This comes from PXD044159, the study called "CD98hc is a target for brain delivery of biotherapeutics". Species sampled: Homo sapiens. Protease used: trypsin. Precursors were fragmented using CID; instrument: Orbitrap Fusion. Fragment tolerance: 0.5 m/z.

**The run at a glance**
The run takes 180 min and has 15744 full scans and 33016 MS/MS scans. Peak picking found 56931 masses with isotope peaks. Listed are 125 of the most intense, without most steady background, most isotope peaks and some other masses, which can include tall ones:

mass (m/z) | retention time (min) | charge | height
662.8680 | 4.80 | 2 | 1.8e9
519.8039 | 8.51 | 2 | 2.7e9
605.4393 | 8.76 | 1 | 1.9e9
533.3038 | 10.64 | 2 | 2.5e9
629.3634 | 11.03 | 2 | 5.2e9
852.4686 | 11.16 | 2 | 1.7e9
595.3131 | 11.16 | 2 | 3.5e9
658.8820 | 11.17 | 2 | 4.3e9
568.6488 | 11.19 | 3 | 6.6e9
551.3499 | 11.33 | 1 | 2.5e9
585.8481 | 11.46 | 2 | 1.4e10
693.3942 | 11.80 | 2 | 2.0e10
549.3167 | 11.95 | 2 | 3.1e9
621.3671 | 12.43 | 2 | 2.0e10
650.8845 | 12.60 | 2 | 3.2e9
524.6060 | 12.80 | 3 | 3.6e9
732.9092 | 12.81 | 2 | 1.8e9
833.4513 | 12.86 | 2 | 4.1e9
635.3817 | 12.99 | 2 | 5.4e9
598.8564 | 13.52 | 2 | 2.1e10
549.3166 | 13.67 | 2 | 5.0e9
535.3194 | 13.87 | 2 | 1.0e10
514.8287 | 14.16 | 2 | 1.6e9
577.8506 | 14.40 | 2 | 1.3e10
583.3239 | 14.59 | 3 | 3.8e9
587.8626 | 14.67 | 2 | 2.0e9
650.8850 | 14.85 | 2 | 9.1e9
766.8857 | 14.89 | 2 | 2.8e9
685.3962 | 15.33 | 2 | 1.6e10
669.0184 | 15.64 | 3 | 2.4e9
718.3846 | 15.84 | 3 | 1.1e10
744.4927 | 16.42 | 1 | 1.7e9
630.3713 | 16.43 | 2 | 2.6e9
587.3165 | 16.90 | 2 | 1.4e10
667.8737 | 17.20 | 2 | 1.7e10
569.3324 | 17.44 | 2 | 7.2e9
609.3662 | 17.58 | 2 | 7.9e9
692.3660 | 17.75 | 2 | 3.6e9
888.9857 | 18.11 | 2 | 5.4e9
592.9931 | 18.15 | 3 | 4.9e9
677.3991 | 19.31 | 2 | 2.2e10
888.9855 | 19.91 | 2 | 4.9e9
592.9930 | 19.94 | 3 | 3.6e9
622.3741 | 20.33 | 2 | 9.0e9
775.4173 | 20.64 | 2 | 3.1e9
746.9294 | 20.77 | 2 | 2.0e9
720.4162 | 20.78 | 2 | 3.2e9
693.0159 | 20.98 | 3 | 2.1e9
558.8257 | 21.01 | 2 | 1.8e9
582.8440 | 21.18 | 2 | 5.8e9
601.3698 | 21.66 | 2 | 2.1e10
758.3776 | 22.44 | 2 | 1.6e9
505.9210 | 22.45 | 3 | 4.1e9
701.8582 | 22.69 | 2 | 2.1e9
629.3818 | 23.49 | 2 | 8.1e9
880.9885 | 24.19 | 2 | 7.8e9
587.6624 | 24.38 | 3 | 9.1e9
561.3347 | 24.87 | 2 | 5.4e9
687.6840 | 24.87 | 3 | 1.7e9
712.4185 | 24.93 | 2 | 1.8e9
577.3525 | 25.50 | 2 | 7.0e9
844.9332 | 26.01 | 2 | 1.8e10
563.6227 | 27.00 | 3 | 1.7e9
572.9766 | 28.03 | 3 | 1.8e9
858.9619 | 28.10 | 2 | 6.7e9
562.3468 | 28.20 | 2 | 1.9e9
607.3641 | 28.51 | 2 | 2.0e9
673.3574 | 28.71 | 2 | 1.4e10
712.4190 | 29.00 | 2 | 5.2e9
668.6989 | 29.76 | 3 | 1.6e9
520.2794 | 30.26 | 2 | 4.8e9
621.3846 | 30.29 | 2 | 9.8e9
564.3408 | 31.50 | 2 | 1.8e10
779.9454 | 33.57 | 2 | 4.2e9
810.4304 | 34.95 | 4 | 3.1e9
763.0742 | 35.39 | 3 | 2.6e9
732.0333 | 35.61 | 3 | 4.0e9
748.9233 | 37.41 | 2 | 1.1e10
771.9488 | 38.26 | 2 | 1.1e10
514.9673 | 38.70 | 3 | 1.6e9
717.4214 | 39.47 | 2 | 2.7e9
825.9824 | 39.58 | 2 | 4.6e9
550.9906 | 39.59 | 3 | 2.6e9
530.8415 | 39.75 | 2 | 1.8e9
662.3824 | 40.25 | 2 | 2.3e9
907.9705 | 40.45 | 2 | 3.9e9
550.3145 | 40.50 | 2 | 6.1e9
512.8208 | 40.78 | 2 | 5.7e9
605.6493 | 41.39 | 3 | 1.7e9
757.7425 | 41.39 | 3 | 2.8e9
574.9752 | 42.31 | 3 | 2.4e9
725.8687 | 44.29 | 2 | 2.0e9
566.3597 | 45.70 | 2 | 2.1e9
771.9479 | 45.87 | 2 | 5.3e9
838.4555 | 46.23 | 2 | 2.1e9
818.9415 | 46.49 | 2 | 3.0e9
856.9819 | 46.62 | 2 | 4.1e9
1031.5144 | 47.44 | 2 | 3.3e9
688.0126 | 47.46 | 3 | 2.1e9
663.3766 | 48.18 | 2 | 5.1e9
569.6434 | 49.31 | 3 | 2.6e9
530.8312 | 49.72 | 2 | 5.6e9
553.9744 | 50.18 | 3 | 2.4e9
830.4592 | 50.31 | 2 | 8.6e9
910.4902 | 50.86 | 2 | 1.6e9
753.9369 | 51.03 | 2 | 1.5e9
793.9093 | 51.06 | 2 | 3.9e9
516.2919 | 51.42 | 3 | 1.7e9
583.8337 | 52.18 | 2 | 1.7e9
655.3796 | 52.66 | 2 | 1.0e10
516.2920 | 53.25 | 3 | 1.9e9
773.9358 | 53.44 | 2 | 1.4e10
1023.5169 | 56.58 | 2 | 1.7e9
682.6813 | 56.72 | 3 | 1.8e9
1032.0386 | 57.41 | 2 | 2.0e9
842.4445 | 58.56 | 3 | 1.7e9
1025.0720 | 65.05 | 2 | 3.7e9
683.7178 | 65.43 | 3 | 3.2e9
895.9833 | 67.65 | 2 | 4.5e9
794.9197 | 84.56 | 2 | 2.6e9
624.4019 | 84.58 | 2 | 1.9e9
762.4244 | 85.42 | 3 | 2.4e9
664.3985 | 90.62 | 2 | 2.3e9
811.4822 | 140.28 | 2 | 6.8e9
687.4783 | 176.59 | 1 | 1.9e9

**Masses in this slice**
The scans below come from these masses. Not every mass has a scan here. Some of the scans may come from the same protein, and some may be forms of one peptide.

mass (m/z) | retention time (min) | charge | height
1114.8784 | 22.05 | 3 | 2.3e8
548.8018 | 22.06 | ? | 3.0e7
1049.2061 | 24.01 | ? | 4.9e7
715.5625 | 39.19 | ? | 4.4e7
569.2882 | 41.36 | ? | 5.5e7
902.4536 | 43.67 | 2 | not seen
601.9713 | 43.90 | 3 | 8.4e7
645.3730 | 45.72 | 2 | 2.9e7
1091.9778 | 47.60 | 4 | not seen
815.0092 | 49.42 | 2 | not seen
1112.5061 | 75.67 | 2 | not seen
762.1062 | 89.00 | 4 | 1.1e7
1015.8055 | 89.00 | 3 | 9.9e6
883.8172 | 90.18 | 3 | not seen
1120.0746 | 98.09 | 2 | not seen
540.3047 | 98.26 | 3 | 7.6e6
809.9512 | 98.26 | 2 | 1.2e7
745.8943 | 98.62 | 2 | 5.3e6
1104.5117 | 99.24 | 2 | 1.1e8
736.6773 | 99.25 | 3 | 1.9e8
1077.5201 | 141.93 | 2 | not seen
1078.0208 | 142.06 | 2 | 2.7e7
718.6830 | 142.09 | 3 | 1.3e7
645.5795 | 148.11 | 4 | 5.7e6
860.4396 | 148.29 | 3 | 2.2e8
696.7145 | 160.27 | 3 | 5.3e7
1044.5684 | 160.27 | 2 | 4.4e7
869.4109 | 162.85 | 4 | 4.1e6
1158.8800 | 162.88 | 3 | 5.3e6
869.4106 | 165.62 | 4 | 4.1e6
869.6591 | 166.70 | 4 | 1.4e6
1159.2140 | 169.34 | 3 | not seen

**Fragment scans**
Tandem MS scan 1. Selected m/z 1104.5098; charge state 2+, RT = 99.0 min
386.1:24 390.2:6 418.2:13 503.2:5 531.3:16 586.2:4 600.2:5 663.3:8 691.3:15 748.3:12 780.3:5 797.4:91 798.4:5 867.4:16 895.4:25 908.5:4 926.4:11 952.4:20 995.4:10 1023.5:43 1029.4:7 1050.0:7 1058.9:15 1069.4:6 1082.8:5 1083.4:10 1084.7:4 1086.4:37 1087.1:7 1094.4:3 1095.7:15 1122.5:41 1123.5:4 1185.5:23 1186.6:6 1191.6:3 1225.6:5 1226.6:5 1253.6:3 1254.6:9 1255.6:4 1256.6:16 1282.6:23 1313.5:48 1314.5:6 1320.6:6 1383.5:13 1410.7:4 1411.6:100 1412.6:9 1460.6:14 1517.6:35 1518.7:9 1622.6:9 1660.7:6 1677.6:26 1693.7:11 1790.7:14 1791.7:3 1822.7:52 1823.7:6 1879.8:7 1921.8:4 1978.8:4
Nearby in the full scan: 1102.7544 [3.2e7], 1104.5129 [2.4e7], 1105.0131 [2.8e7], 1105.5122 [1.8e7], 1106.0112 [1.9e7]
Matched peaks: 386.1 y4; 586.2 y6; 797.4 y8; 926.4 y9; 1086.4 y10; 1185.5 y11; 1256.6 y12; 1313.5 y13; 1460.6 y14; 1517.6 y15; 1677.6 y16; 1790.7 y17; 1921.8 y18; 418.2 b2; 531.3 b3; 691.3 b4; 748.3 b5; 895.4 b6; 952.4 b7; 1023.5 b8; 1122.5 b9; 1282.6 b10; 1411.6 b11; 1622.6 b13; 1693.7 b14; 1822.7 b15; 1879.8 b16; 780.3 y8-NH3; 908.5 y9-H2O; 1069.4 y10-NH3; 1660.7 y16-NH3; 390.2 a2; 503.2 a3; 663.3 a4; 867.4 a6; 995.4 a8; 1094.4 a9; 1254.6 a10; 1383.5 a11; 1095.7 parent-H2O^2; 798.4 y8 iso1; 1123.5 b9 iso1; 1186.6 y11 iso1; 1314.5 y13 iso1; 1412.6 b11 iso1; 1518.7 y15 iso1; 1791.7 y17 iso1; 1823.7 b15 iso1
Leading candidate: (+229.16)-GMLC(+57.02)GFGAVC(+57.02)EPNAEGPGR, 99%

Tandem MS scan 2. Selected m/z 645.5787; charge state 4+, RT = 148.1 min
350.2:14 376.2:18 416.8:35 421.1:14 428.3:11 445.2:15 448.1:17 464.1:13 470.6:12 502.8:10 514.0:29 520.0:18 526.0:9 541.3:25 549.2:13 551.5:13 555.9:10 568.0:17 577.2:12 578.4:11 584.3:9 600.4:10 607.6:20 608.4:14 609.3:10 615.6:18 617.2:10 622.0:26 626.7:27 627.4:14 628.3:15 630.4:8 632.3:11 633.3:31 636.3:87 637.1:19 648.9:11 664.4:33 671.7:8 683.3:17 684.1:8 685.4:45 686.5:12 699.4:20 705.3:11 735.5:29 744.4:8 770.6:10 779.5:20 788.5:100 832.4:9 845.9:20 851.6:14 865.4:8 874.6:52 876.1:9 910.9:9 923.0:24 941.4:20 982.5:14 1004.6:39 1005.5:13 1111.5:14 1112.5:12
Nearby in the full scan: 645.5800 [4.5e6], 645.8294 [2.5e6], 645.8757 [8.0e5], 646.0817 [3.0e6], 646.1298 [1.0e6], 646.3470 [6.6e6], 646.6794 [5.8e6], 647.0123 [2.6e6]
Matched peaks: 448.1 y4; 549.2 y5; 636.3 y6; 683.3 y12^2; 788.5 y14^2; 845.9 y15^2; 874.6 y16^2; 428.3 b2; 541.3 b3; 628.3 b4; 685.4 b5; 416.8 b6^2; 1004.6 b8; 664.4 b11^2; 744.4 b12^2; 923.0 b15^2; 735.5 y7 or b12-H2O^2; 637.1 y6 iso1; 686.5 b5 iso1; 1005.5 b8 iso1
Leading candidate: (+229.16)-VVISGFGDPLIC(+57.02)DNQVSTGDTR, 99%

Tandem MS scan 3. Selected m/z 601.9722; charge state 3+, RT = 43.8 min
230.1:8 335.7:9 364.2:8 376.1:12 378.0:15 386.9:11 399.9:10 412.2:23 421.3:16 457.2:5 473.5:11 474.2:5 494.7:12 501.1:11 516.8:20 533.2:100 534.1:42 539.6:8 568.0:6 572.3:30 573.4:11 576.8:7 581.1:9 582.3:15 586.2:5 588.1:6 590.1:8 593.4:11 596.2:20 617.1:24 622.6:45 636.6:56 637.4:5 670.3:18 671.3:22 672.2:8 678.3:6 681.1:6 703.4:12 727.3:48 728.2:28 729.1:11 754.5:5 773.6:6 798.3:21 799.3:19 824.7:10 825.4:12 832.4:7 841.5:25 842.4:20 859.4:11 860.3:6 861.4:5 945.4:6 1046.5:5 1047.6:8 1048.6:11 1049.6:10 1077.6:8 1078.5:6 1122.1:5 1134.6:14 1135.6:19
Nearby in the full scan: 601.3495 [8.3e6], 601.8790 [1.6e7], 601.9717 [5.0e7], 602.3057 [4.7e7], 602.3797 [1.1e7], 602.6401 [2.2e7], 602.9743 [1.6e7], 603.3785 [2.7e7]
Matched peaks: 533.2 y4; 670.3 y5; 335.7 y5^2; 727.3 y6; 364.2 y6^2; 798.3 y7; 399.9 y7^2; 945.4 y8; 473.5 y8^2; 516.8 y9^2; 617.1 y11^2; 457.2 b2; 572.3 b3; 671.3 b4; 386.9 b5^2; 859.4 b6; 1077.6 b8; 1134.6 b9; 568.0 b9^2; 636.6 b10^2; 754.5 b5-H2O; 841.5 b6-H2O; 494.7 b7-H2O^2; 596.2 parent-H2O^3; 534.1 y4 iso1; 573.4 b3 iso1; 672.2 b4 iso1; 728.2 y6 iso1; 860.3 b6 iso1; 1078.5 b8 iso1
Leading candidate: (+229.16)-QVDVTSFAGHPC(+57.02)TR, 99%

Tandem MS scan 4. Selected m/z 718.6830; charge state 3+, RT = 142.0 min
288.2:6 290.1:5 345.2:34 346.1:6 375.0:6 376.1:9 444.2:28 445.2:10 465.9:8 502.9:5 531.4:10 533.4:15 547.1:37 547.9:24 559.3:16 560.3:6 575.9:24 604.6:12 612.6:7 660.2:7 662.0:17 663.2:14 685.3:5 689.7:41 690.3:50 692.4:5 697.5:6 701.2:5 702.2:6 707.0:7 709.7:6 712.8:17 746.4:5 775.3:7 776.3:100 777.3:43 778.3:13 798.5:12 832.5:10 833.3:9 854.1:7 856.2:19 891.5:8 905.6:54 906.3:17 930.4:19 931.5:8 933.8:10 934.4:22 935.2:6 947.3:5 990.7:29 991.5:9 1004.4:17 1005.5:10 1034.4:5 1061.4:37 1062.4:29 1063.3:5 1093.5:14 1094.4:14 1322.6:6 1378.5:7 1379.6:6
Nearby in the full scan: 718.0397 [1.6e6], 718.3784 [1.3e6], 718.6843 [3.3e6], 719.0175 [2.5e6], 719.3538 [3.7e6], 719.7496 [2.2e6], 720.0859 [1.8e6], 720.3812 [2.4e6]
Matched peaks: 288.2 y2; 345.2 y3; 444.2 y4; 559.3 y5; 832.5 y7; 947.3 y8; 1004.4 y9; 502.9 y9^2; 1061.4 y10; 531.4 y10^2; 612.6 y11^2; 1378.5 y13; 690.3 y13^2; 746.4 y14^2; 776.3 b4; 930.4 b6; 1093.5 b7; 575.9 b8^2; 1322.6 b10; 662.0 b10^2; 798.5 b12^2; 856.2 b13^2; 905.6 b14^2; 934.4 b15^2; 990.7 b16^2; 701.2 y6-H2O; 702.2 y6-NH3; 465.9 b6^2 or y8-NH3^2; 712.8 parent-H2O^3; 445.2 y4 iso1; 560.3 y5 iso1; 777.3 b4 iso1; 931.5 b6 iso1; 1005.5 y9 iso1; 1062.4 y10 iso1; 1379.6 y13 iso1
Leading candidate: (+229.16)-C(+57.02)LC(+57.02)LPGYGGDLC(+57.02)DVGLR, 99%

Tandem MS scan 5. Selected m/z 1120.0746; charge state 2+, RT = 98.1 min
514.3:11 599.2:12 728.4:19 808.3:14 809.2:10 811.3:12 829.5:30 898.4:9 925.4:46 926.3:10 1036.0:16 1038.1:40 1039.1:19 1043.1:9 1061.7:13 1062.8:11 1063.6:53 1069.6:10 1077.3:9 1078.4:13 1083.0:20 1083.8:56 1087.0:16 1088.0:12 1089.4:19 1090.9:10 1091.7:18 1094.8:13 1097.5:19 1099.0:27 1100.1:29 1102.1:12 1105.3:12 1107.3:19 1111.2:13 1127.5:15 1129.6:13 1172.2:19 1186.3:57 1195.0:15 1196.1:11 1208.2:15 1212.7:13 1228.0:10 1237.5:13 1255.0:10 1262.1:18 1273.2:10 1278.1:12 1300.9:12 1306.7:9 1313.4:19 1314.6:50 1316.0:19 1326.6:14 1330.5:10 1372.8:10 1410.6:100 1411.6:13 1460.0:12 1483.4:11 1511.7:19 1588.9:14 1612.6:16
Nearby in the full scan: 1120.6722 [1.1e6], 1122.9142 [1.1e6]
Matched peaks: 925.4 y6; 1127.5 y8; 1410.6 y11; 1511.7 y12; 1612.6 y13; 514.3 b3; 728.4 b5; 829.5 b6; 1314.6 b11; 898.4 a7; 1111.2 parent-H2O^2; 926.3 y6 iso1; 1411.6 y11 iso1
Leading candidate: (+229.16)-GLNLTTPGESDGFC(+57.02)ANK(+229.16), 90%

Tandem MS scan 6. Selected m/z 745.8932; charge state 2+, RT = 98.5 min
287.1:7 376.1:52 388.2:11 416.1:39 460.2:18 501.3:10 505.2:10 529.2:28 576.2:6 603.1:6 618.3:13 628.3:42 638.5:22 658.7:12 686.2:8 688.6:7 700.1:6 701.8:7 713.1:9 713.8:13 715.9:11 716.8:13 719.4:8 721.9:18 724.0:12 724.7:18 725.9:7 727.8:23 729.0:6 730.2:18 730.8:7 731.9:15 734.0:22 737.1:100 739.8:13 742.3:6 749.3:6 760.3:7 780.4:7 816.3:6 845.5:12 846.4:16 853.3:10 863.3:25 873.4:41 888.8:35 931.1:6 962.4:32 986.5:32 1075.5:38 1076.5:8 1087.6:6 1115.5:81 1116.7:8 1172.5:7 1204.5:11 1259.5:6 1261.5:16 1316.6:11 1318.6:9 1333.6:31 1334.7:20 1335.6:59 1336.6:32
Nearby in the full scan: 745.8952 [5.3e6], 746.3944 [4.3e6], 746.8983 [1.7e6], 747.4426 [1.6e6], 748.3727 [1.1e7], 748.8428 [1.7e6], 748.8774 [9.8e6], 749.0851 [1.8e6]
Matched peaks: 376.1 y4; 505.2 y5; 618.3 y6; 749.3 y7; 863.3 y8; 962.4 y9; 1075.5 y10; 1204.5 y11; 287.1 b1; 416.1 b2; 529.2 b3; 628.3 b4; 742.3 b5; 873.4 b6; 986.5 b7; 1115.5 b8; 1172.5 b9; 1259.5 b10; 1316.6 b11; 846.4 y8-NH3; 388.2 a2; 501.3 a3; 1087.6 a8; 737.1 parent-H2O^2; 1076.5 y10 iso1; 1116.7 b8 iso1
Leading candidate: (+229.16)-GEIVNMLEGSGR, 99%

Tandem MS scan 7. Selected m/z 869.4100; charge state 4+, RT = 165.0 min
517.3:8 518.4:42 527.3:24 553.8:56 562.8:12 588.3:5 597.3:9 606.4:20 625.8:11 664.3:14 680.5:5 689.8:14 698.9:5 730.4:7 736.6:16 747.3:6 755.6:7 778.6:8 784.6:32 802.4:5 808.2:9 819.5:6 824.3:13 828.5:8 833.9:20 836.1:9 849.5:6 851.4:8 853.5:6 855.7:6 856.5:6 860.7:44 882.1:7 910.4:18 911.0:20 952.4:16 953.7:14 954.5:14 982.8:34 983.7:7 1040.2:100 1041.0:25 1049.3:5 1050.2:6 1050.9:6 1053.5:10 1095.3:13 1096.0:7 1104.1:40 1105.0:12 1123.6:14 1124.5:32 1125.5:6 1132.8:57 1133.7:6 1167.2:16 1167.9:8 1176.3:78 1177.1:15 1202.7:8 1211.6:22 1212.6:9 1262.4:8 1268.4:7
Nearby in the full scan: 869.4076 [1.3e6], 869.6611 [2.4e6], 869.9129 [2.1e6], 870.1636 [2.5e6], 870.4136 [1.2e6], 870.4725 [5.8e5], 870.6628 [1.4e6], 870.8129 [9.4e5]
Matched peaks: 882.1 y15^2; 910.4 y16^2; 982.8 y18^2; 1040.2 y19^2; 1104.1 y20^2; 1132.8 y21^2; 1176.3 y22^2; 784.6 y22^3; 808.2 y23^3; 1262.4 y24^2; 517.3 b3; 664.3 b4; 824.3 b5; 952.4 b6; 1053.5 b7; 1124.5 b8; 1268.4 b10; 1123.6 y21-H2O^2; 1167.2 y22-H2O^2; 736.6 y20^3 or y6-H2O; 1211.6 b9 or y23^2; 1125.5 b8 iso1
Leading candidate: (+229.16)-EGTFC(+57.02)QTASGQDGSGPFLADFNGFSHLELR, 90%

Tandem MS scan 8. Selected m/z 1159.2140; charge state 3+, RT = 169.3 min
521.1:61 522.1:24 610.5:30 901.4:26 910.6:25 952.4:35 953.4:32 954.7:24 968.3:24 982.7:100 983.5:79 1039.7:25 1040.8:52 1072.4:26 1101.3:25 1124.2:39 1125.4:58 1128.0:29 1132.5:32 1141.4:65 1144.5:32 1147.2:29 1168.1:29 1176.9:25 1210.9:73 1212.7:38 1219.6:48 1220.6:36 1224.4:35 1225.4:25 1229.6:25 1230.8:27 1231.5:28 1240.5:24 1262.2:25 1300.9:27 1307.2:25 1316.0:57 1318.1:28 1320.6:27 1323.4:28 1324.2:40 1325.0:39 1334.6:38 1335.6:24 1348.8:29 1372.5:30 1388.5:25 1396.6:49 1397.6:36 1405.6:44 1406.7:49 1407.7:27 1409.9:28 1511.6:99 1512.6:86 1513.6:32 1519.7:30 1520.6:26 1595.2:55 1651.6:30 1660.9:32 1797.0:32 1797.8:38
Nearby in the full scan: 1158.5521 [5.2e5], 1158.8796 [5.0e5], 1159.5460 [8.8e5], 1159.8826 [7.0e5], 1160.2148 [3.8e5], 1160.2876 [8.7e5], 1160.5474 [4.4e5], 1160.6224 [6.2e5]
Matched peaks: 901.4 y7; 1072.4 y9; 1219.6 y10; 610.5 y10^2; 1334.6 y11; 1405.6 y12; 910.6 y16^2; 982.7 y18^2; 1132.5 y21^2; 1262.2 y24^2; 952.4 b6; 1396.6 b11; 1511.6 b12; 1388.5 y12-NH3; 1240.5 a10; 1039.7 y29^3 or y19^2; 1220.6 y10 iso1; 1335.6 y11 iso1; 1397.6 b11 iso1; 1512.6 b12 iso1
Leading candidate: (+229.16)-EGTFC(+57.02)QTASGQDGSGPFLADFNGFSHLELR at M+1, 80%; (+229.16)-EGTFC(+57.02)Q(+0.98)TASGQDGSGPFLADFNGFSHLELR, 5%

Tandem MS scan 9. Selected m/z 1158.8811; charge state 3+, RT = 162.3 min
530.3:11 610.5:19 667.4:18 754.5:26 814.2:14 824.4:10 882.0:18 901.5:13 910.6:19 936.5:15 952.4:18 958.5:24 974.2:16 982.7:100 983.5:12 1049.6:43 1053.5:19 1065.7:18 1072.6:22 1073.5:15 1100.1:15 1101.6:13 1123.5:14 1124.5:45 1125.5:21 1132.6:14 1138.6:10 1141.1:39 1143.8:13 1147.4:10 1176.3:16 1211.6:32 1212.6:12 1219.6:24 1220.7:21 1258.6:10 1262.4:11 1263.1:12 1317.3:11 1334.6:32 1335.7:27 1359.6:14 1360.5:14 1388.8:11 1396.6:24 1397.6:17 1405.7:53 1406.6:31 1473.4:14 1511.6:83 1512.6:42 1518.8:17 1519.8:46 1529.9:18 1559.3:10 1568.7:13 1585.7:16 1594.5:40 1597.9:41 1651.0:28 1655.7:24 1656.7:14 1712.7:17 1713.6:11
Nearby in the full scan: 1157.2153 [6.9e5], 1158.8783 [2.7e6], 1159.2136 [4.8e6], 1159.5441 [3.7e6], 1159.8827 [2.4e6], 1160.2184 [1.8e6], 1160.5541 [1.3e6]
The same neutral mass as scan 7, in a different charge state, but 3 min earlier. The peaks in common include that scan's b7, b8, y15^2, y16^2, y18^2, y21^2, y22^2 and y24^2.
Matched peaks: 530.3 y4; 667.4 y5; 754.5 y6; 901.5 y7; 958.5 y8; 1072.6 y9; 1219.6 y10; 610.5 y10^2; 1334.6 y11; 1405.7 y12; 1518.8 y13; 882.0 y15^2; 910.6 y16^2; 982.7 y18^2; 1132.6 y21^2; 1176.3 y22^2; 1262.4 y24^2; 824.4 b5; 952.4 b6; 1053.5 b7; 1124.5 b8; 1396.6 b11; 1511.6 b12; 1568.7 b13; 1655.7 b14; 1712.7 b15; 1473.4 b26^2; 1529.9 b27^2; 1594.5 b28^2; 1651.0 b29^2; 1211.6 y23^2 or b9; 1073.5 y9 iso1; 1125.5 b8 iso1; 1220.7 y10 iso1; 1335.7 y11 iso1; 1397.6 b11 iso1; 1406.6 y12 iso1; 1512.6 b12 iso1; 1656.7 b14 iso1; 1713.6 b15 iso1
Leading candidate: (+229.16)-EGTFC(+57.02)QTASGQDGSGPFLADFNGFSHLELR, 99%

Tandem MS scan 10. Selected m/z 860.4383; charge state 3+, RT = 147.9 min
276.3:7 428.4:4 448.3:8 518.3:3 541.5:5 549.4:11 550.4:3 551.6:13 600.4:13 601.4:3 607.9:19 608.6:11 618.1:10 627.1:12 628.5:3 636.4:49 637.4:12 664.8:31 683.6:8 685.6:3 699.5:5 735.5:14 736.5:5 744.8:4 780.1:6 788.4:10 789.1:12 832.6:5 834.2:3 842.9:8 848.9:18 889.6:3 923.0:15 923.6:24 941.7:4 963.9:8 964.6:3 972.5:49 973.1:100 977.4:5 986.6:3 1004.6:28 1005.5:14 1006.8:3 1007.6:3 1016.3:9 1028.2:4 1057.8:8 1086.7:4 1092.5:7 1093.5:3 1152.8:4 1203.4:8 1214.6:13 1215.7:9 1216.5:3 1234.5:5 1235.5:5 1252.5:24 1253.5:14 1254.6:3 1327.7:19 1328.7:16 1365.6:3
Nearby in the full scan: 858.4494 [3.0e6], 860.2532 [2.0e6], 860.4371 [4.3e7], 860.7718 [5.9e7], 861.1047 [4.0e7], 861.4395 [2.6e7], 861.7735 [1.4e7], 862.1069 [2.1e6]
The same neutral mass as scan 2, in a different charge state and at about the same time. The peaks in common include scan 2's b8, b11^2, b15^2, y4, y5, y6, y12^2 and y14^2.
Matched peaks: 276.3 y2; 448.3 y4; 549.4 y5; 636.4 y6; 977.4 y9; 1092.5 y10; 1252.5 y11; 627.1 y11^2; 1365.6 y12; 683.6 y12^2; 788.4 y14^2; 428.4 b2; 541.5 b3; 628.5 b4; 685.6 b5; 832.6 b6; 889.6 b7; 1004.6 b8; 1214.6 b10; 607.9 b10^2; 1327.7 b11; 664.8 b11^2; 923.0 b15^2; 972.5 b16^2; 1016.3 b17^2; 1152.8 b20^2; 1203.4 b21^2; 1234.5 y11-H2O; 1235.5 y11-NH3; 986.6 b8-H2O; 1057.8 b18-H2O^2; 600.4 a4; 735.5 y7 or b12-H2O^2; 550.4 y5 iso1; 637.4 y6 iso1; 1005.5 b8 iso1; 1093.5 y10 iso1; 1215.7 b10 iso1; 1253.5 y11 iso1; 1328.7 b11 iso1
Leading candidate: (+229.16)-VVISGFGDPLIC(+57.02)DNQVSTGDTR, 99%

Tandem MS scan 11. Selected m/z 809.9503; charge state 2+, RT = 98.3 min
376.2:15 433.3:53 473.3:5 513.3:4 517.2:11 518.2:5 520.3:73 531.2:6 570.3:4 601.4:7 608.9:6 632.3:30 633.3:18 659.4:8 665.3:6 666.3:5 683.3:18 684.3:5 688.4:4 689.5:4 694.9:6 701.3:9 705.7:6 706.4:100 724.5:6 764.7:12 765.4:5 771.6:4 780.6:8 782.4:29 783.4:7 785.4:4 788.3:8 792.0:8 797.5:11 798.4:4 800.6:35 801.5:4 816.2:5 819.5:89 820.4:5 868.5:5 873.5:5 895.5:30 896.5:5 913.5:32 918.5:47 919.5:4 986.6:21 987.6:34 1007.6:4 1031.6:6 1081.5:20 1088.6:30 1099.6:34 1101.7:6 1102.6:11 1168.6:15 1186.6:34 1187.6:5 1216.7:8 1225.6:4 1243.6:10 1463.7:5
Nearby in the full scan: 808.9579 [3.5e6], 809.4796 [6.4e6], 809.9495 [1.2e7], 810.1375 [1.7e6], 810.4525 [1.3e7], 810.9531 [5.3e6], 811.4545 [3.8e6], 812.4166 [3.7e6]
Matched peaks: 376.2 y1; 433.3 y2; 520.3 y3; 706.4 y4; 819.5 y5; 918.5 y6; 1031.6 y7; 1088.6 y8; 1216.7 y9; 608.9 y9^2; 659.4 y10^2; 694.9 y11^2; 531.2 b5; 701.3 b7; 913.5 b9; 1099.6 b10; 1186.6 b11; 1243.6 b12; 688.4 y4-H2O; 513.3 b5-H2O; 570.3 b6-H2O; 683.3 b7-H2O; 782.4 b8-H2O; 895.5 b9-H2O; 1081.5 b10-H2O; 1168.6 b11-H2O; 1225.6 b12-H2O; 800.6 parent-H2O^2; 820.4 y5 iso1; 919.5 y6 iso1; 1187.6 b11 iso1
Leading candidate: TEATQGLVLWSGK(+229.16), 99%

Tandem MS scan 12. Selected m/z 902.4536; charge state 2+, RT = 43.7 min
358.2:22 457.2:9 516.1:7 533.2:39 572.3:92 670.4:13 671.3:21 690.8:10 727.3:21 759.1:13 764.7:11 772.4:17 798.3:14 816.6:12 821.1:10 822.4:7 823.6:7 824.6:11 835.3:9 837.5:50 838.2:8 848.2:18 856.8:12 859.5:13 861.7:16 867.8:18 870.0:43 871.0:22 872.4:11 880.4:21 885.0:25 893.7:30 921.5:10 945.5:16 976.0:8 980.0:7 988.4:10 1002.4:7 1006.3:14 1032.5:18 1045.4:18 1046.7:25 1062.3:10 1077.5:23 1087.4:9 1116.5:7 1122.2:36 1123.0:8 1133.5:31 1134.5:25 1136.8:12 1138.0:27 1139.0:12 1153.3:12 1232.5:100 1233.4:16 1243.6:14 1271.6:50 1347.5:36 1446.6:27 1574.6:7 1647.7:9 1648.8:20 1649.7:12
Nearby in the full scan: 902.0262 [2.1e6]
Same neutral mass as scan 3, at another charge and at about the same time. Recurring here: scan 3's b4, b6, b8, y4, y5, y6, y7 and y8.
Matched peaks: 533.2 y4; 670.4 y5; 727.3 y6; 798.3 y7; 945.5 y8; 1032.5 y9; 1133.5 y10; 1232.5 y11; 1347.5 y12; 1446.6 y13; 358.2 b1; 457.2 b2; 572.3 b3; 671.3 b4; 772.4 b5; 859.5 b6; 1077.5 b8; 1271.6 b10; 516.1 y4-NH3; 988.4 b7-H2O; 1116.5 b9-H2O; 1243.6 a10; 893.7 parent-H2O^2; 1233.4 y11 iso1
Leading candidate: (+229.16)-QVDVTSFAGHPC(+57.02)TR, 99%

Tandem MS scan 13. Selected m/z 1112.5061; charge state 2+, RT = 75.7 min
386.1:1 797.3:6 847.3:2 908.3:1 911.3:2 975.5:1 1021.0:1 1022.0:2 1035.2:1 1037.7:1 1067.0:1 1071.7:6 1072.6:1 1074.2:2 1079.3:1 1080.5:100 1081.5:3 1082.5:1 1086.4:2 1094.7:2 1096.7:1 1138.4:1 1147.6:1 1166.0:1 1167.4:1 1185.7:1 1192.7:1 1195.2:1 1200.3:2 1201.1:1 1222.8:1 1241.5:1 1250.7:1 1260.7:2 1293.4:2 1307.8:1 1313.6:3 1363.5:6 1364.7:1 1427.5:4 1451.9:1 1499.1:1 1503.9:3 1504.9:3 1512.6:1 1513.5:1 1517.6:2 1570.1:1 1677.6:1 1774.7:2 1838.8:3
Compared with scan 1, the neutral mass is about 15.99 Da heavier. The peaks in common include scan 1's y8, y13 and y15. Moved by the same mass: that scan's b11 to 1427.5, b15 to 1838.8.
Matched peaks: 797.3 y8; 1313.6 y13; 1517.6 y15; 1427.5 b11; 1838.8 b15
Leading candidate: (+229.16)-GM(+15.99)LC(+57.02)GFGAVC(+57.02)EPNAEGPGR, 90%

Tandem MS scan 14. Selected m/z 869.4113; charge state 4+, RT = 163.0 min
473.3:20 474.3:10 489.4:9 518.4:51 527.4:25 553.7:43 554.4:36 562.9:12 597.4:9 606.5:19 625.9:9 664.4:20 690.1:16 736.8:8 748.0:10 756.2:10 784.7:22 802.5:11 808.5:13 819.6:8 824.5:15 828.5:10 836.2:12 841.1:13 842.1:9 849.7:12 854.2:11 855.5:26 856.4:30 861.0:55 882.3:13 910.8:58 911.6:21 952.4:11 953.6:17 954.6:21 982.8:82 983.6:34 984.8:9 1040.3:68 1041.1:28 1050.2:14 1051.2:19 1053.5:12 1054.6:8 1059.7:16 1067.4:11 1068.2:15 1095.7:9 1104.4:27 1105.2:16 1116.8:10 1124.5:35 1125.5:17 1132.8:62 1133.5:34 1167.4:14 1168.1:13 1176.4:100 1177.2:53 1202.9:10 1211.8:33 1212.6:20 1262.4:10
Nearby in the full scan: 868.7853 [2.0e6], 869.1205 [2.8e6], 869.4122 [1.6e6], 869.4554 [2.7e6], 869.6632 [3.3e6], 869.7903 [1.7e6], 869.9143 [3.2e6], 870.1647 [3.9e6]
Same precursor as scan 7, but 2 min earlier. Shared peaks include that scan's y15^2, y16^2, y18^2, y19^2, y20^2, y21^2, y22^2 and y24^2.
Matched peaks: 882.3 y15^2; 910.8 y16^2; 982.8 y18^2; 1040.3 y19^2; 1104.4 y20^2; 1132.8 y21^2; 1176.4 y22^2; 1211.8 y23^2; 1262.4 y24^2; 664.4 b4; 824.5 b5; 952.4 b6; 1053.5 b7; 1124.5 b8; 489.4 a3; 1054.6 b7 iso1; 1125.5 b8 iso1
Leading candidate: (+229.16)-EGTFC(+57.02)QTASGQDGSGPFLADFNGFSHLELR, 90%

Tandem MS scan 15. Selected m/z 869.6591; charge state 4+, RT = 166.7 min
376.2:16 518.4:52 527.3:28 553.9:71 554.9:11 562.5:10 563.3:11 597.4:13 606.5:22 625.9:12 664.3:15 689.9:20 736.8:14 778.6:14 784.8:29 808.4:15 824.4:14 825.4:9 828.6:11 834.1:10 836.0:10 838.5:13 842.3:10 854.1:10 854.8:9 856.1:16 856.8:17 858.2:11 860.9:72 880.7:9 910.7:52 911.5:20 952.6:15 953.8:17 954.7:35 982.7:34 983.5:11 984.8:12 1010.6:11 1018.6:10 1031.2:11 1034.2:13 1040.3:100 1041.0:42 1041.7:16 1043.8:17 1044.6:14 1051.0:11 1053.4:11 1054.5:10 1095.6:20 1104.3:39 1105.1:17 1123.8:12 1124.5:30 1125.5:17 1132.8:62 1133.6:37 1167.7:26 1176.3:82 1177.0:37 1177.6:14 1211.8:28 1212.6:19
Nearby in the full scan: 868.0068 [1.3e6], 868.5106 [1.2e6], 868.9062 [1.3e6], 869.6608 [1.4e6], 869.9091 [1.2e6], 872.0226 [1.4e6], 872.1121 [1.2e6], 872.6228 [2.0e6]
Matched peaks: 834.1 y14^2; 910.7 y16^2; 954.7 y17^2; 1041.0 y19^2; 1104.3 y20^2; 1132.8 y21^2; 1176.3 y22^2; 842.3 y24^3; 664.3 b4; 824.4 b5; 952.6 b6; 1053.4 b7; 1124.5 b8; 856.8 b15^2; 825.4 b5 iso1; 1125.5 b8 iso1
Leading candidate: (+229.16)-EGTFC(+57.02)QTASGQDGSGPFLADFN(+0.98)GFSHLELR, 45%; (+229.16)-EGTFC(+57.02)QTASGQDGSGPFLADFNGFSHLELR at M+1, 20%

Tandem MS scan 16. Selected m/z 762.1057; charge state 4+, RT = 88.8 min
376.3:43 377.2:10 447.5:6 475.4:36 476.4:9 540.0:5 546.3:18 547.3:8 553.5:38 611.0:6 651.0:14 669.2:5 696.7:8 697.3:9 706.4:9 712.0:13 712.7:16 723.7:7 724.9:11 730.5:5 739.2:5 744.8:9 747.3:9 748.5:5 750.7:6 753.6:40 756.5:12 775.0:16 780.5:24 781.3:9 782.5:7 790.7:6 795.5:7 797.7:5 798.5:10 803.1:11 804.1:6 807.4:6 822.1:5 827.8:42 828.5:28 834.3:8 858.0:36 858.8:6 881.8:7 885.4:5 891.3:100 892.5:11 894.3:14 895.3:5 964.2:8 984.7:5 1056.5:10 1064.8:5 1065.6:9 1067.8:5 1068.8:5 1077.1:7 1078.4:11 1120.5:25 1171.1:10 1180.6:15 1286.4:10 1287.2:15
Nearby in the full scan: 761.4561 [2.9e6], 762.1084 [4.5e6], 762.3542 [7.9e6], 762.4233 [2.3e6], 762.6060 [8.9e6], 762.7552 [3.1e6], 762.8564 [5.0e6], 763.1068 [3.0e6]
Matched peaks: 376.3 y1; 475.4 y2; 546.3 y3; 706.4 y4; 807.4 y5; 984.7 y16^2; 894.3 b8; 1078.4 b10; 724.9 b13^2; 753.6 b14^2; 803.1 b15^2; 1286.4 b24^2; 1065.6 y8-NH3; 858.0 b16-H2O^2; 377.2 y1 iso1; 476.4 y2 iso1; 547.3 y3 iso1; 895.3 b8 iso1
Leading candidate: HQGPC(+57.02)DQAPSPC(+57.02)LGVQC(+57.02)AFGATC(+57.02)AVK(+229.16), 90%

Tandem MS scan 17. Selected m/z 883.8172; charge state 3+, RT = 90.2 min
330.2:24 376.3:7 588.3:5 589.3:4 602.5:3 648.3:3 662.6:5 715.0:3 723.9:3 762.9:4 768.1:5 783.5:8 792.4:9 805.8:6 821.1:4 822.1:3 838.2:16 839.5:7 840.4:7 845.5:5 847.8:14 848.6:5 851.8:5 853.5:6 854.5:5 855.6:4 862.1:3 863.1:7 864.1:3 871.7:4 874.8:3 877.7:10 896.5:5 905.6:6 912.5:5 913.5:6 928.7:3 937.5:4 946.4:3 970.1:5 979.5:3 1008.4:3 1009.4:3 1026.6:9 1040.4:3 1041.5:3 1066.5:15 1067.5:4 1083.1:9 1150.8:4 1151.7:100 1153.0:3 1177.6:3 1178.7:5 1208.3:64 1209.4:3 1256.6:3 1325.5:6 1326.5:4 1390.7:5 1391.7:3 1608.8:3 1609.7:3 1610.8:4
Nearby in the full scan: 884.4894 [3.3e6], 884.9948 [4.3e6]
Matched peaks: 1066.5 y9; 762.9 y11^2; 847.8 y13^2; 970.1 y15^2; 1083.1 y17^2; 1151.7 y18^2; 1208.3 y19^2; 1256.6 y20^2; 838.2 y20^3; 792.4 b12^2; 1040.4 b16^2; 330.2 b3-H2O; 937.5 b8-H2O; 1008.4 b9-H2O; 1026.6 b9 or y16^2; 877.7 parent-H2O^3; 1067.5 y9 iso1
Leading candidate: HPLHLLEDAVTK(+229.16)PELRPC(+57.02)PTP, 99%

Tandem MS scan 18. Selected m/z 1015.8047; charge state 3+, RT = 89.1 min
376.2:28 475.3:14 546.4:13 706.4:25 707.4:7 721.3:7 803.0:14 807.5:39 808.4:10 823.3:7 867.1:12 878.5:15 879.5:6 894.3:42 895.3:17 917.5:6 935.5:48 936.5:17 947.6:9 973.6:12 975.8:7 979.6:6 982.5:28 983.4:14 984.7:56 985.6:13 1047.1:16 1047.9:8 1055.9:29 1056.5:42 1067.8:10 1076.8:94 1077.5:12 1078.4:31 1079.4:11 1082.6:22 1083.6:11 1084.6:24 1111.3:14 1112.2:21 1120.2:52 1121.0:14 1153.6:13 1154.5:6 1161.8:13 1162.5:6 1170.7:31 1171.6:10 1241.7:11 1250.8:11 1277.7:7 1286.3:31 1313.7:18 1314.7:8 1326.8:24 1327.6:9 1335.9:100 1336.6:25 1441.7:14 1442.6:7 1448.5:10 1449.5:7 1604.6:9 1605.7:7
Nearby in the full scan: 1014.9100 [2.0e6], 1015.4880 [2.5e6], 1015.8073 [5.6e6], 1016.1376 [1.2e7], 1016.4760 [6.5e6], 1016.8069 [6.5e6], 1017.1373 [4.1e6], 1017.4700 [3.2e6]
Same neutral mass as scan 16, at another charge and at about the same time. Recurring here: that scan's b15^2, b24^2, y1, y2, y3, y4, y5 and y16^2.
Matched peaks: 376.2 y1; 475.3 y2; 546.4 y3; 706.4 y4; 807.5 y5; 878.5 y6; 935.5 y7; 1082.6 y8; 1153.6 y9; 1313.7 y10; 1441.7 y11; 721.3 y11^2; 984.7 y16^2; 1076.8 y18^2; 1112.2 y19^2; 823.3 b7; 894.3 b8; 1078.4 b10; 1448.5 b13; 1604.6 b15; 803.0 b15^2; 867.1 b16^2; 982.5 b18^2; 1055.9 b19^2; 1084.6 b20^2; 1120.2 b21^2; 1170.7 b22^2; 1250.8 b23^2; 1286.3 b24^2; 1335.9 b25^2; 917.5 y7-H2O; 973.6 b18-H2O^2; 1047.1 b19-H2O^2; 1241.7 b23-H2O^2; 707.4 y4 iso1; 808.4 y5 iso1; 879.5 y6 iso1; 895.3 b8 iso1; 936.5 y7 iso1; 1079.4 b10 iso1; 1083.6 y8 iso1; 1154.5 y9 iso1; 1314.7 y10 iso1; 1442.6 y11 iso1; 1449.5 b13 iso1; 1605.7 b15 iso1
Leading candidate: HQGPC(+57.02)DQAPSPC(+57.02)LGVQC(+57.02)AFGATC(+57.02)AVK(+229.16), 99%

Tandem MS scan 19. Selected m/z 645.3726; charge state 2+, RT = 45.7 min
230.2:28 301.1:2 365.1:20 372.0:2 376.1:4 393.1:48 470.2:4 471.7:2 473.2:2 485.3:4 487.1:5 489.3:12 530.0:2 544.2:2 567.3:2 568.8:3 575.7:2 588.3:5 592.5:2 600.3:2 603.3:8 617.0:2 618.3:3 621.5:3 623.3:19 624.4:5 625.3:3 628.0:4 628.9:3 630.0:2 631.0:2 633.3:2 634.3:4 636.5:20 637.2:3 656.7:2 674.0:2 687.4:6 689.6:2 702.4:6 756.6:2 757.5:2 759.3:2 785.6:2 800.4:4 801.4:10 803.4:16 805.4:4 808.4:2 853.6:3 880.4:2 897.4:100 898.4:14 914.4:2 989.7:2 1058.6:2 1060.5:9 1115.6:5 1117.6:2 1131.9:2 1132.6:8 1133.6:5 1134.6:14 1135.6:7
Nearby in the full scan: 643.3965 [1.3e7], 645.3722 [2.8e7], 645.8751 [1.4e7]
Matched peaks: 487.1 y4; 588.3 y5; 687.4 y6; 800.4 y7; 897.4 y8; 393.1 b1; 603.3 b3; 702.4 b4; 803.4 b5; 1115.6 b8; 470.2 y4-NH3; 880.4 y8-NH3; 785.6 b5-H2O; 365.1 a1; 636.5 parent-H2O^2; 898.4 y8 iso1
Leading candidate: (+229.16)-YPIVTPSQR, 99%

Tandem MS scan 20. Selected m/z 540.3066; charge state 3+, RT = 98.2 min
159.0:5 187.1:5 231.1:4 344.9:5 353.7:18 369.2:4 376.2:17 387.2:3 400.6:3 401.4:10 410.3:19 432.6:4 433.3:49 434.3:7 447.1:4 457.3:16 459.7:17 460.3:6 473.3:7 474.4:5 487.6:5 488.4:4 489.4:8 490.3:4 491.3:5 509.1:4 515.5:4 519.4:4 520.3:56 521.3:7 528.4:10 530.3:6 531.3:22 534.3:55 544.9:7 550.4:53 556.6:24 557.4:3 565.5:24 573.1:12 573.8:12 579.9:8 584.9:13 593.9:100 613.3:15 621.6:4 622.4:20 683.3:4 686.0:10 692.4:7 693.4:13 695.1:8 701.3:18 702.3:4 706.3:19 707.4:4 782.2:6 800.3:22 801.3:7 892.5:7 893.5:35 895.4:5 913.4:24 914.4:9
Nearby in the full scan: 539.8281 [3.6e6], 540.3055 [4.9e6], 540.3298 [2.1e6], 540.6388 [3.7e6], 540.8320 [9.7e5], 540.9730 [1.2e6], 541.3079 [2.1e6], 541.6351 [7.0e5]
Same neutral mass as scan 11, in a different charge state and at about the same time. Recurring here: scan 11's b5, b7, b9, y1, y2, y3, y4 and y11^2.
Matched peaks: 376.2 y1; 433.3 y2; 520.3 y3; 706.3 y4; 353.7 y4^2; 410.3 y5^2; 459.7 y6^2; 544.9 y8^2; 695.1 y11^2; 231.1 b2; 531.3 b5; 701.3 b7; 800.3 b8; 913.4 b9; 457.3 b9^2; 550.4 b10^2; 593.9 b11^2; 622.4 b12^2; 686.0 y11-H2O^2; 683.3 b7-H2O; 895.4 b9-H2O; 584.9 b11-H2O^2; 613.3 b12-H2O^2; 534.3 parent-H2O^3; 159.0 Imm-W; 434.3 y2 iso1; 521.3 y3 iso1; 702.3 b7 iso1; 707.4 y4 iso1; 801.3 b8 iso1; 914.4 b9 iso1
Leading candidate: TEATQGLVLWSGK(+229.16), 99%

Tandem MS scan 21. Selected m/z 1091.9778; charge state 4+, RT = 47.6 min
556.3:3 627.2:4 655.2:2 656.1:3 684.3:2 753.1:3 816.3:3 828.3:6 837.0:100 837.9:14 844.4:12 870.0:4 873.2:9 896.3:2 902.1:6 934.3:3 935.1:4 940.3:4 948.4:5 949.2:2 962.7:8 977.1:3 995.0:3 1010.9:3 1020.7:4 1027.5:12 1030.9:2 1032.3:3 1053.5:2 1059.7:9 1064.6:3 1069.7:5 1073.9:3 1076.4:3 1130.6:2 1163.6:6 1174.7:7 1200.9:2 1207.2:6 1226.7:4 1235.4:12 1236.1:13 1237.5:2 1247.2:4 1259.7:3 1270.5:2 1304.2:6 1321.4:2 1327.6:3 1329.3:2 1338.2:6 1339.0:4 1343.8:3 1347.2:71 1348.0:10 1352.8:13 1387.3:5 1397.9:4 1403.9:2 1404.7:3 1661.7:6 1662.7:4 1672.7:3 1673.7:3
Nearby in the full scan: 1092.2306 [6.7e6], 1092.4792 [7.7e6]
Matched peaks: 655.2 y7; 1672.7 y16; 837.0 y16^2; 1053.5 y20^2; 1163.6 y22^2; 1207.2 y23^2; 1235.4 y24^2; 1304.2 y25^2; 1352.8 y26^2; 556.3 b4; 684.3 b6; 844.4 b7; 1259.7 b11; 1661.7 b14; 1130.6 b20^2; 1347.2 b24^2; 1662.7 b14 iso1; 1673.7 y16 iso1
Leading candidate: (+229.16)-GVGLAGC(+57.02)PSAC(+57.02)QC(+57.02)NPHGSYGGTC(+57.02)DPATGQC(+57.02)SC(+57.02)RPGVGGLR, 99%

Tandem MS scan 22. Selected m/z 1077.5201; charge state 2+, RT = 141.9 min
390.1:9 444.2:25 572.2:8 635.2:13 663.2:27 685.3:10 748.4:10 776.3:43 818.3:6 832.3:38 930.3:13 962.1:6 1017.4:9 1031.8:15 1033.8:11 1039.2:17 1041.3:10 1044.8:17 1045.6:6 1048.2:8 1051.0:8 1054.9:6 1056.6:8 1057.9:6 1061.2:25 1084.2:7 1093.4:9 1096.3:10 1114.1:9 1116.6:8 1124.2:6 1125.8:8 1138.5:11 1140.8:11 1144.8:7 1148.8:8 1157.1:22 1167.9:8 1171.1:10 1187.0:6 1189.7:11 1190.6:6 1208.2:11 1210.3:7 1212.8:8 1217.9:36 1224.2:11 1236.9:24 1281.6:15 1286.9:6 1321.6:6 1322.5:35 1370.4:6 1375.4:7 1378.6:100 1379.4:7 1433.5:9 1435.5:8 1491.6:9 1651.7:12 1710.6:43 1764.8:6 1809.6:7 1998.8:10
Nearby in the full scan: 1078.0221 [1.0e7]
The same neutral mass as scan 4, at another charge and at about the same time. The peaks in common include scan 4's b4, b7, b10, y4, y7 and y13.
Matched peaks: 444.2 y4; 832.3 y7; 1281.6 y12; 1378.6 y13; 1491.6 y14; 1651.7 y15; 1764.8 y16; 390.1 b1; 663.2 b3; 776.3 b4; 1093.4 b7; 1322.5 b10; 1435.5 b11; 1710.6 b13; 1809.6 b14; 635.2 a3; 748.4 a4; 930.3 b6 or y8-NH3; 1379.4 y13 iso1
Leading candidate: (+229.16)-C(+57.02)LC(+57.02)LPGYGGDLC(+57.02)DVGLR, 99%

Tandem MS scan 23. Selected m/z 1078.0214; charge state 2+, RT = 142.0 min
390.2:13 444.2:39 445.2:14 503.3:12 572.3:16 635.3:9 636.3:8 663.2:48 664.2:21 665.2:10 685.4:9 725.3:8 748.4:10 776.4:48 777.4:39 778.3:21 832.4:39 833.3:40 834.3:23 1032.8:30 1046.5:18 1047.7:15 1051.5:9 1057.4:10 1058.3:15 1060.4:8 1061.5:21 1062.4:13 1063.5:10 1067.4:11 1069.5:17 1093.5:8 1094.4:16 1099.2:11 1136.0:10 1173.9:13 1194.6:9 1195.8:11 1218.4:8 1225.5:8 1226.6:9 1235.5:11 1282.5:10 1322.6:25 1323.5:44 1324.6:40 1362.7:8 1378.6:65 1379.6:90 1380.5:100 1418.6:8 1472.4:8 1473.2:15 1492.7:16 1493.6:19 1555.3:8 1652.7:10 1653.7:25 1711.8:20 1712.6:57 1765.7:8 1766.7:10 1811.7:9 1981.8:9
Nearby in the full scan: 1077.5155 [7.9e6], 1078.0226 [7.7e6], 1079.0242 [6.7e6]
Matched peaks: 444.2 y4; 832.4 y7; 1061.5 y10; 1378.6 y13; 390.2 b1; 503.3 b2; 663.2 b3; 776.4 b4; 1093.5 b7; 1322.6 b10; 635.3 a3; 748.4 a4; 445.2 y4 iso1; 664.2 b3 iso1; 1062.4 y10 iso1
Leading candidate: (+229.16)-C(+57.02)LC(+57.02)LPGYGGDLC(+57.02)DVGLR at M+1, 90%

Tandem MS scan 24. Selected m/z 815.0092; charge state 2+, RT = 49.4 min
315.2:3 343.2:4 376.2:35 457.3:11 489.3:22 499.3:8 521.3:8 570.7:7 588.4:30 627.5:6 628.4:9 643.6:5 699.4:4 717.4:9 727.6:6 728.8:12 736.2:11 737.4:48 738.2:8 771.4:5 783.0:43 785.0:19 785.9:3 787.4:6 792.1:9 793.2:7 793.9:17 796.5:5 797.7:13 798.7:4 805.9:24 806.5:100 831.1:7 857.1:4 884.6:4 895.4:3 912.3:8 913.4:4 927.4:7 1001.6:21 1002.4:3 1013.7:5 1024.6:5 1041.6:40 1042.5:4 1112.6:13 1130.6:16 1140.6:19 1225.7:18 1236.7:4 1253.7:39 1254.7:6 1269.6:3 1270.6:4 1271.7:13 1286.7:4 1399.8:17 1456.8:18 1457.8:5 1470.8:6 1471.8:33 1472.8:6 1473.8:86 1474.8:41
Matched peaks: 376.2 y1; 489.3 y2; 588.4 y3; 717.4 y4; 1001.6 y7; 1130.6 y8; 1286.7 y9; 343.2 b1; 499.3 b2; 628.4 b3; 1041.6 b7; 521.3 b7^2; 1140.6 b8; 1253.7 b9; 699.4 y4-H2O; 1269.6 y9-NH3; 796.5 b5-NH3; 895.4 b6-NH3; 1024.6 b7-NH3; 1236.7 b9-NH3; 315.2 a1; 884.6 a6; 1225.7 a9; 1112.6 y8-H2O or a8; 805.9 parent-H2O^2; 1002.4 y7 iso1; 1042.5 b7 iso1; 1254.7 b9 iso1
Leading candidate: (+229.16)-IREGQVEVLK(+229.16), 99%

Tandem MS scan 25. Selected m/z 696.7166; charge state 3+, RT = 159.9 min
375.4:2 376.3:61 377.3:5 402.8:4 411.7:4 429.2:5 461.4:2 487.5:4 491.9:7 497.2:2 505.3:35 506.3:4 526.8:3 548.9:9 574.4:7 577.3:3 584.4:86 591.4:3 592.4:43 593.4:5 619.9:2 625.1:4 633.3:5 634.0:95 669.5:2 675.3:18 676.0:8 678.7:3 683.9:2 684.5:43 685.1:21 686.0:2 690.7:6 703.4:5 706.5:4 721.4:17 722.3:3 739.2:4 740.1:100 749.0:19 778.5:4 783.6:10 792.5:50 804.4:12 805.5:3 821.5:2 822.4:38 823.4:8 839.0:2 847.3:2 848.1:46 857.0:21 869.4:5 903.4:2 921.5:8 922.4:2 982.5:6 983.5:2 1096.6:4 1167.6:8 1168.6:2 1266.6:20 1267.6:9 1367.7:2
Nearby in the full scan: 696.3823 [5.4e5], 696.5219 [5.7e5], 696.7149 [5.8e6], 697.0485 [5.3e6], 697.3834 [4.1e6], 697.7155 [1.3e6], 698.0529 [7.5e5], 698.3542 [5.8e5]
Matched peaks: 376.3 y1; 505.3 y2; 592.4 y3; 721.4 y4; 822.4 y5; 411.7 y5^2; 921.5 y6; 577.3 b3; 706.5 b4; 869.4 b5; 982.5 b6; 1096.6 b7; 548.9 b7^2; 1167.6 b8; 584.4 b8^2; 1266.6 b9; 634.0 b9^2; 1367.7 b10; 684.5 b10^2; 749.0 b11^2; 792.5 b12^2; 857.0 b13^2; 574.4 y3-H2O; 703.4 y4-H2O; 804.4 y5-H2O; 903.4 y6-H2O; 675.3 b10-H2O^2; 740.1 b11-H2O^2; 783.6 b12-H2O^2; 848.1 b13-H2O^2; 377.3 y1 iso1; 506.3 y2 iso1; 593.4 y3 iso1; 722.3 y4 iso1; 823.4 y5 iso1; 922.4 y6 iso1; 983.5 b6 iso1; 1168.6 b8 iso1; 1267.6 b9 iso1
Leading candidate: (+229.16)-TFVEYLNAVTESEK(+229.16), 99%

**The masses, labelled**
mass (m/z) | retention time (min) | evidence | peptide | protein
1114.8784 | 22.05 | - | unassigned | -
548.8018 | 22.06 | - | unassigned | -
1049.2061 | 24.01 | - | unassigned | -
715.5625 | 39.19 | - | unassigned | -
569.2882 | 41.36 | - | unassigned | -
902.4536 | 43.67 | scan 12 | (+229.16)-QVDVTSFAGHPC(+57.02)TR | AGRN
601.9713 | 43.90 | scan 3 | (+229.16)-QVDVTSFAGHPC(+57.02)TR | AGRN
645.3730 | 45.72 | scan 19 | (+229.16)-YPIVTPSQR | BCAN
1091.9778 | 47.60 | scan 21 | (+229.16)-GVGLAGC(+57.02)PSAC(+57.02)QC(+57.02)NPHGSYGGTC(+57.02)DPATGQC(+57.02)SC(+57.02)RPGVGGLR | AGRN
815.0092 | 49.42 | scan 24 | (+229.16)-IREGQVEVLK(+229.16) | CAVIN1
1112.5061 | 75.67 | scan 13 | (+229.16)-GM(+15.99)LC(+57.02)GFGAVC(+57.02)EPNAEGPGR | AGRN
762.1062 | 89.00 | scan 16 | HQGPC(+57.02)DQAPSPC(+57.02)LGVQC(+57.02)AFGATC(+57.02)AVK(+229.16) | AGRN
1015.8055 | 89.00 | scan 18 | HQGPC(+57.02)DQAPSPC(+57.02)LGVQC(+57.02)AFGATC(+57.02)AVK(+229.16) | AGRN
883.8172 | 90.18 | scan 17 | HPLHLLEDAVTK(+229.16)PELRPC(+57.02)PTP | AGRN
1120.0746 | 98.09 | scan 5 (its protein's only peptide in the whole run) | (+229.16)-GLNLTTPGESDGFC(+57.02)ANK(+229.16) | CORO7 (rests on one peptide)
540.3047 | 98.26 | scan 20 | TEATQGLVLWSGK(+229.16) | AGRN
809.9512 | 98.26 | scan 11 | TEATQGLVLWSGK(+229.16) | AGRN
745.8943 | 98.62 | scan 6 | (+229.16)-GEIVNMLEGSGR | ANK1
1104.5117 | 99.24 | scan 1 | (+229.16)-GMLC(+57.02)GFGAVC(+57.02)EPNAEGPGR | AGRN
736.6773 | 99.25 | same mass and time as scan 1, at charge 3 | (+229.16)-GMLC(+57.02)GFGAVC(+57.02)EPNAEGPGR | AGRN
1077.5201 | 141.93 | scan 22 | (+229.16)-C(+57.02)LC(+57.02)LPGYGGDLC(+57.02)DVGLR | BCAN
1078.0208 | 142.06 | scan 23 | (+229.16)-C(+57.02)LC(+57.02)LPGYGGDLC(+57.02)DVGLR at M+1 | BCAN
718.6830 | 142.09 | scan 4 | (+229.16)-C(+57.02)LC(+57.02)LPGYGGDLC(+57.02)DVGLR | BCAN
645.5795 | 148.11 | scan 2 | (+229.16)-VVISGFGDPLIC(+57.02)DNQVSTGDTR | AGRN
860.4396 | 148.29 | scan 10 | (+229.16)-VVISGFGDPLIC(+57.02)DNQVSTGDTR | AGRN
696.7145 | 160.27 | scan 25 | (+229.16)-TFVEYLNAVTESEK(+229.16) | a variant or close relative of AGRN
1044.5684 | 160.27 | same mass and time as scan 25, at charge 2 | (+229.16)-TFVEYLNAVTESEK(+229.16) | a variant or close relative of AGRN
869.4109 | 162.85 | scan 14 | (+229.16)-EGTFC(+57.02)QTASGQDGSGPFLADFNGFSHLELR | AGRN
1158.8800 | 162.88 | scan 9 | (+229.16)-EGTFC(+57.02)QTASGQDGSGPFLADFNGFSHLELR | AGRN
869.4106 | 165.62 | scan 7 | (+229.16)-EGTFC(+57.02)QTASGQDGSGPFLADFNGFSHLELR | AGRN
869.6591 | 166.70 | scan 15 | (+229.16)-EGTFC(+57.02)QTASGQDGSGPFLADFN(+0.98)GFSHLELR (only a guess) | AGRN, if the peptide is right
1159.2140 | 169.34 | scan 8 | (+229.16)-EGTFC(+57.02)QTASGQDGSGPFLADFNGFSHLELR at M+1 (uncertain) | AGRN

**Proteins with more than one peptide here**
- Scans 1, 2, 3, 7, 8, 9, 10, 11, 12, 13, 14, 16, 17, 18, 20, 21 and 25: 9 peptides of Agrin (AGRN, O00468) or of its close relatives. Scan 15 may belong here too.
- Scans 4, 19, 22 and 23: 2 peptides of Brevican core protein (BCAN, Q96GW7). These scans cover residues 313-321 and 670-686 of its 911 residues.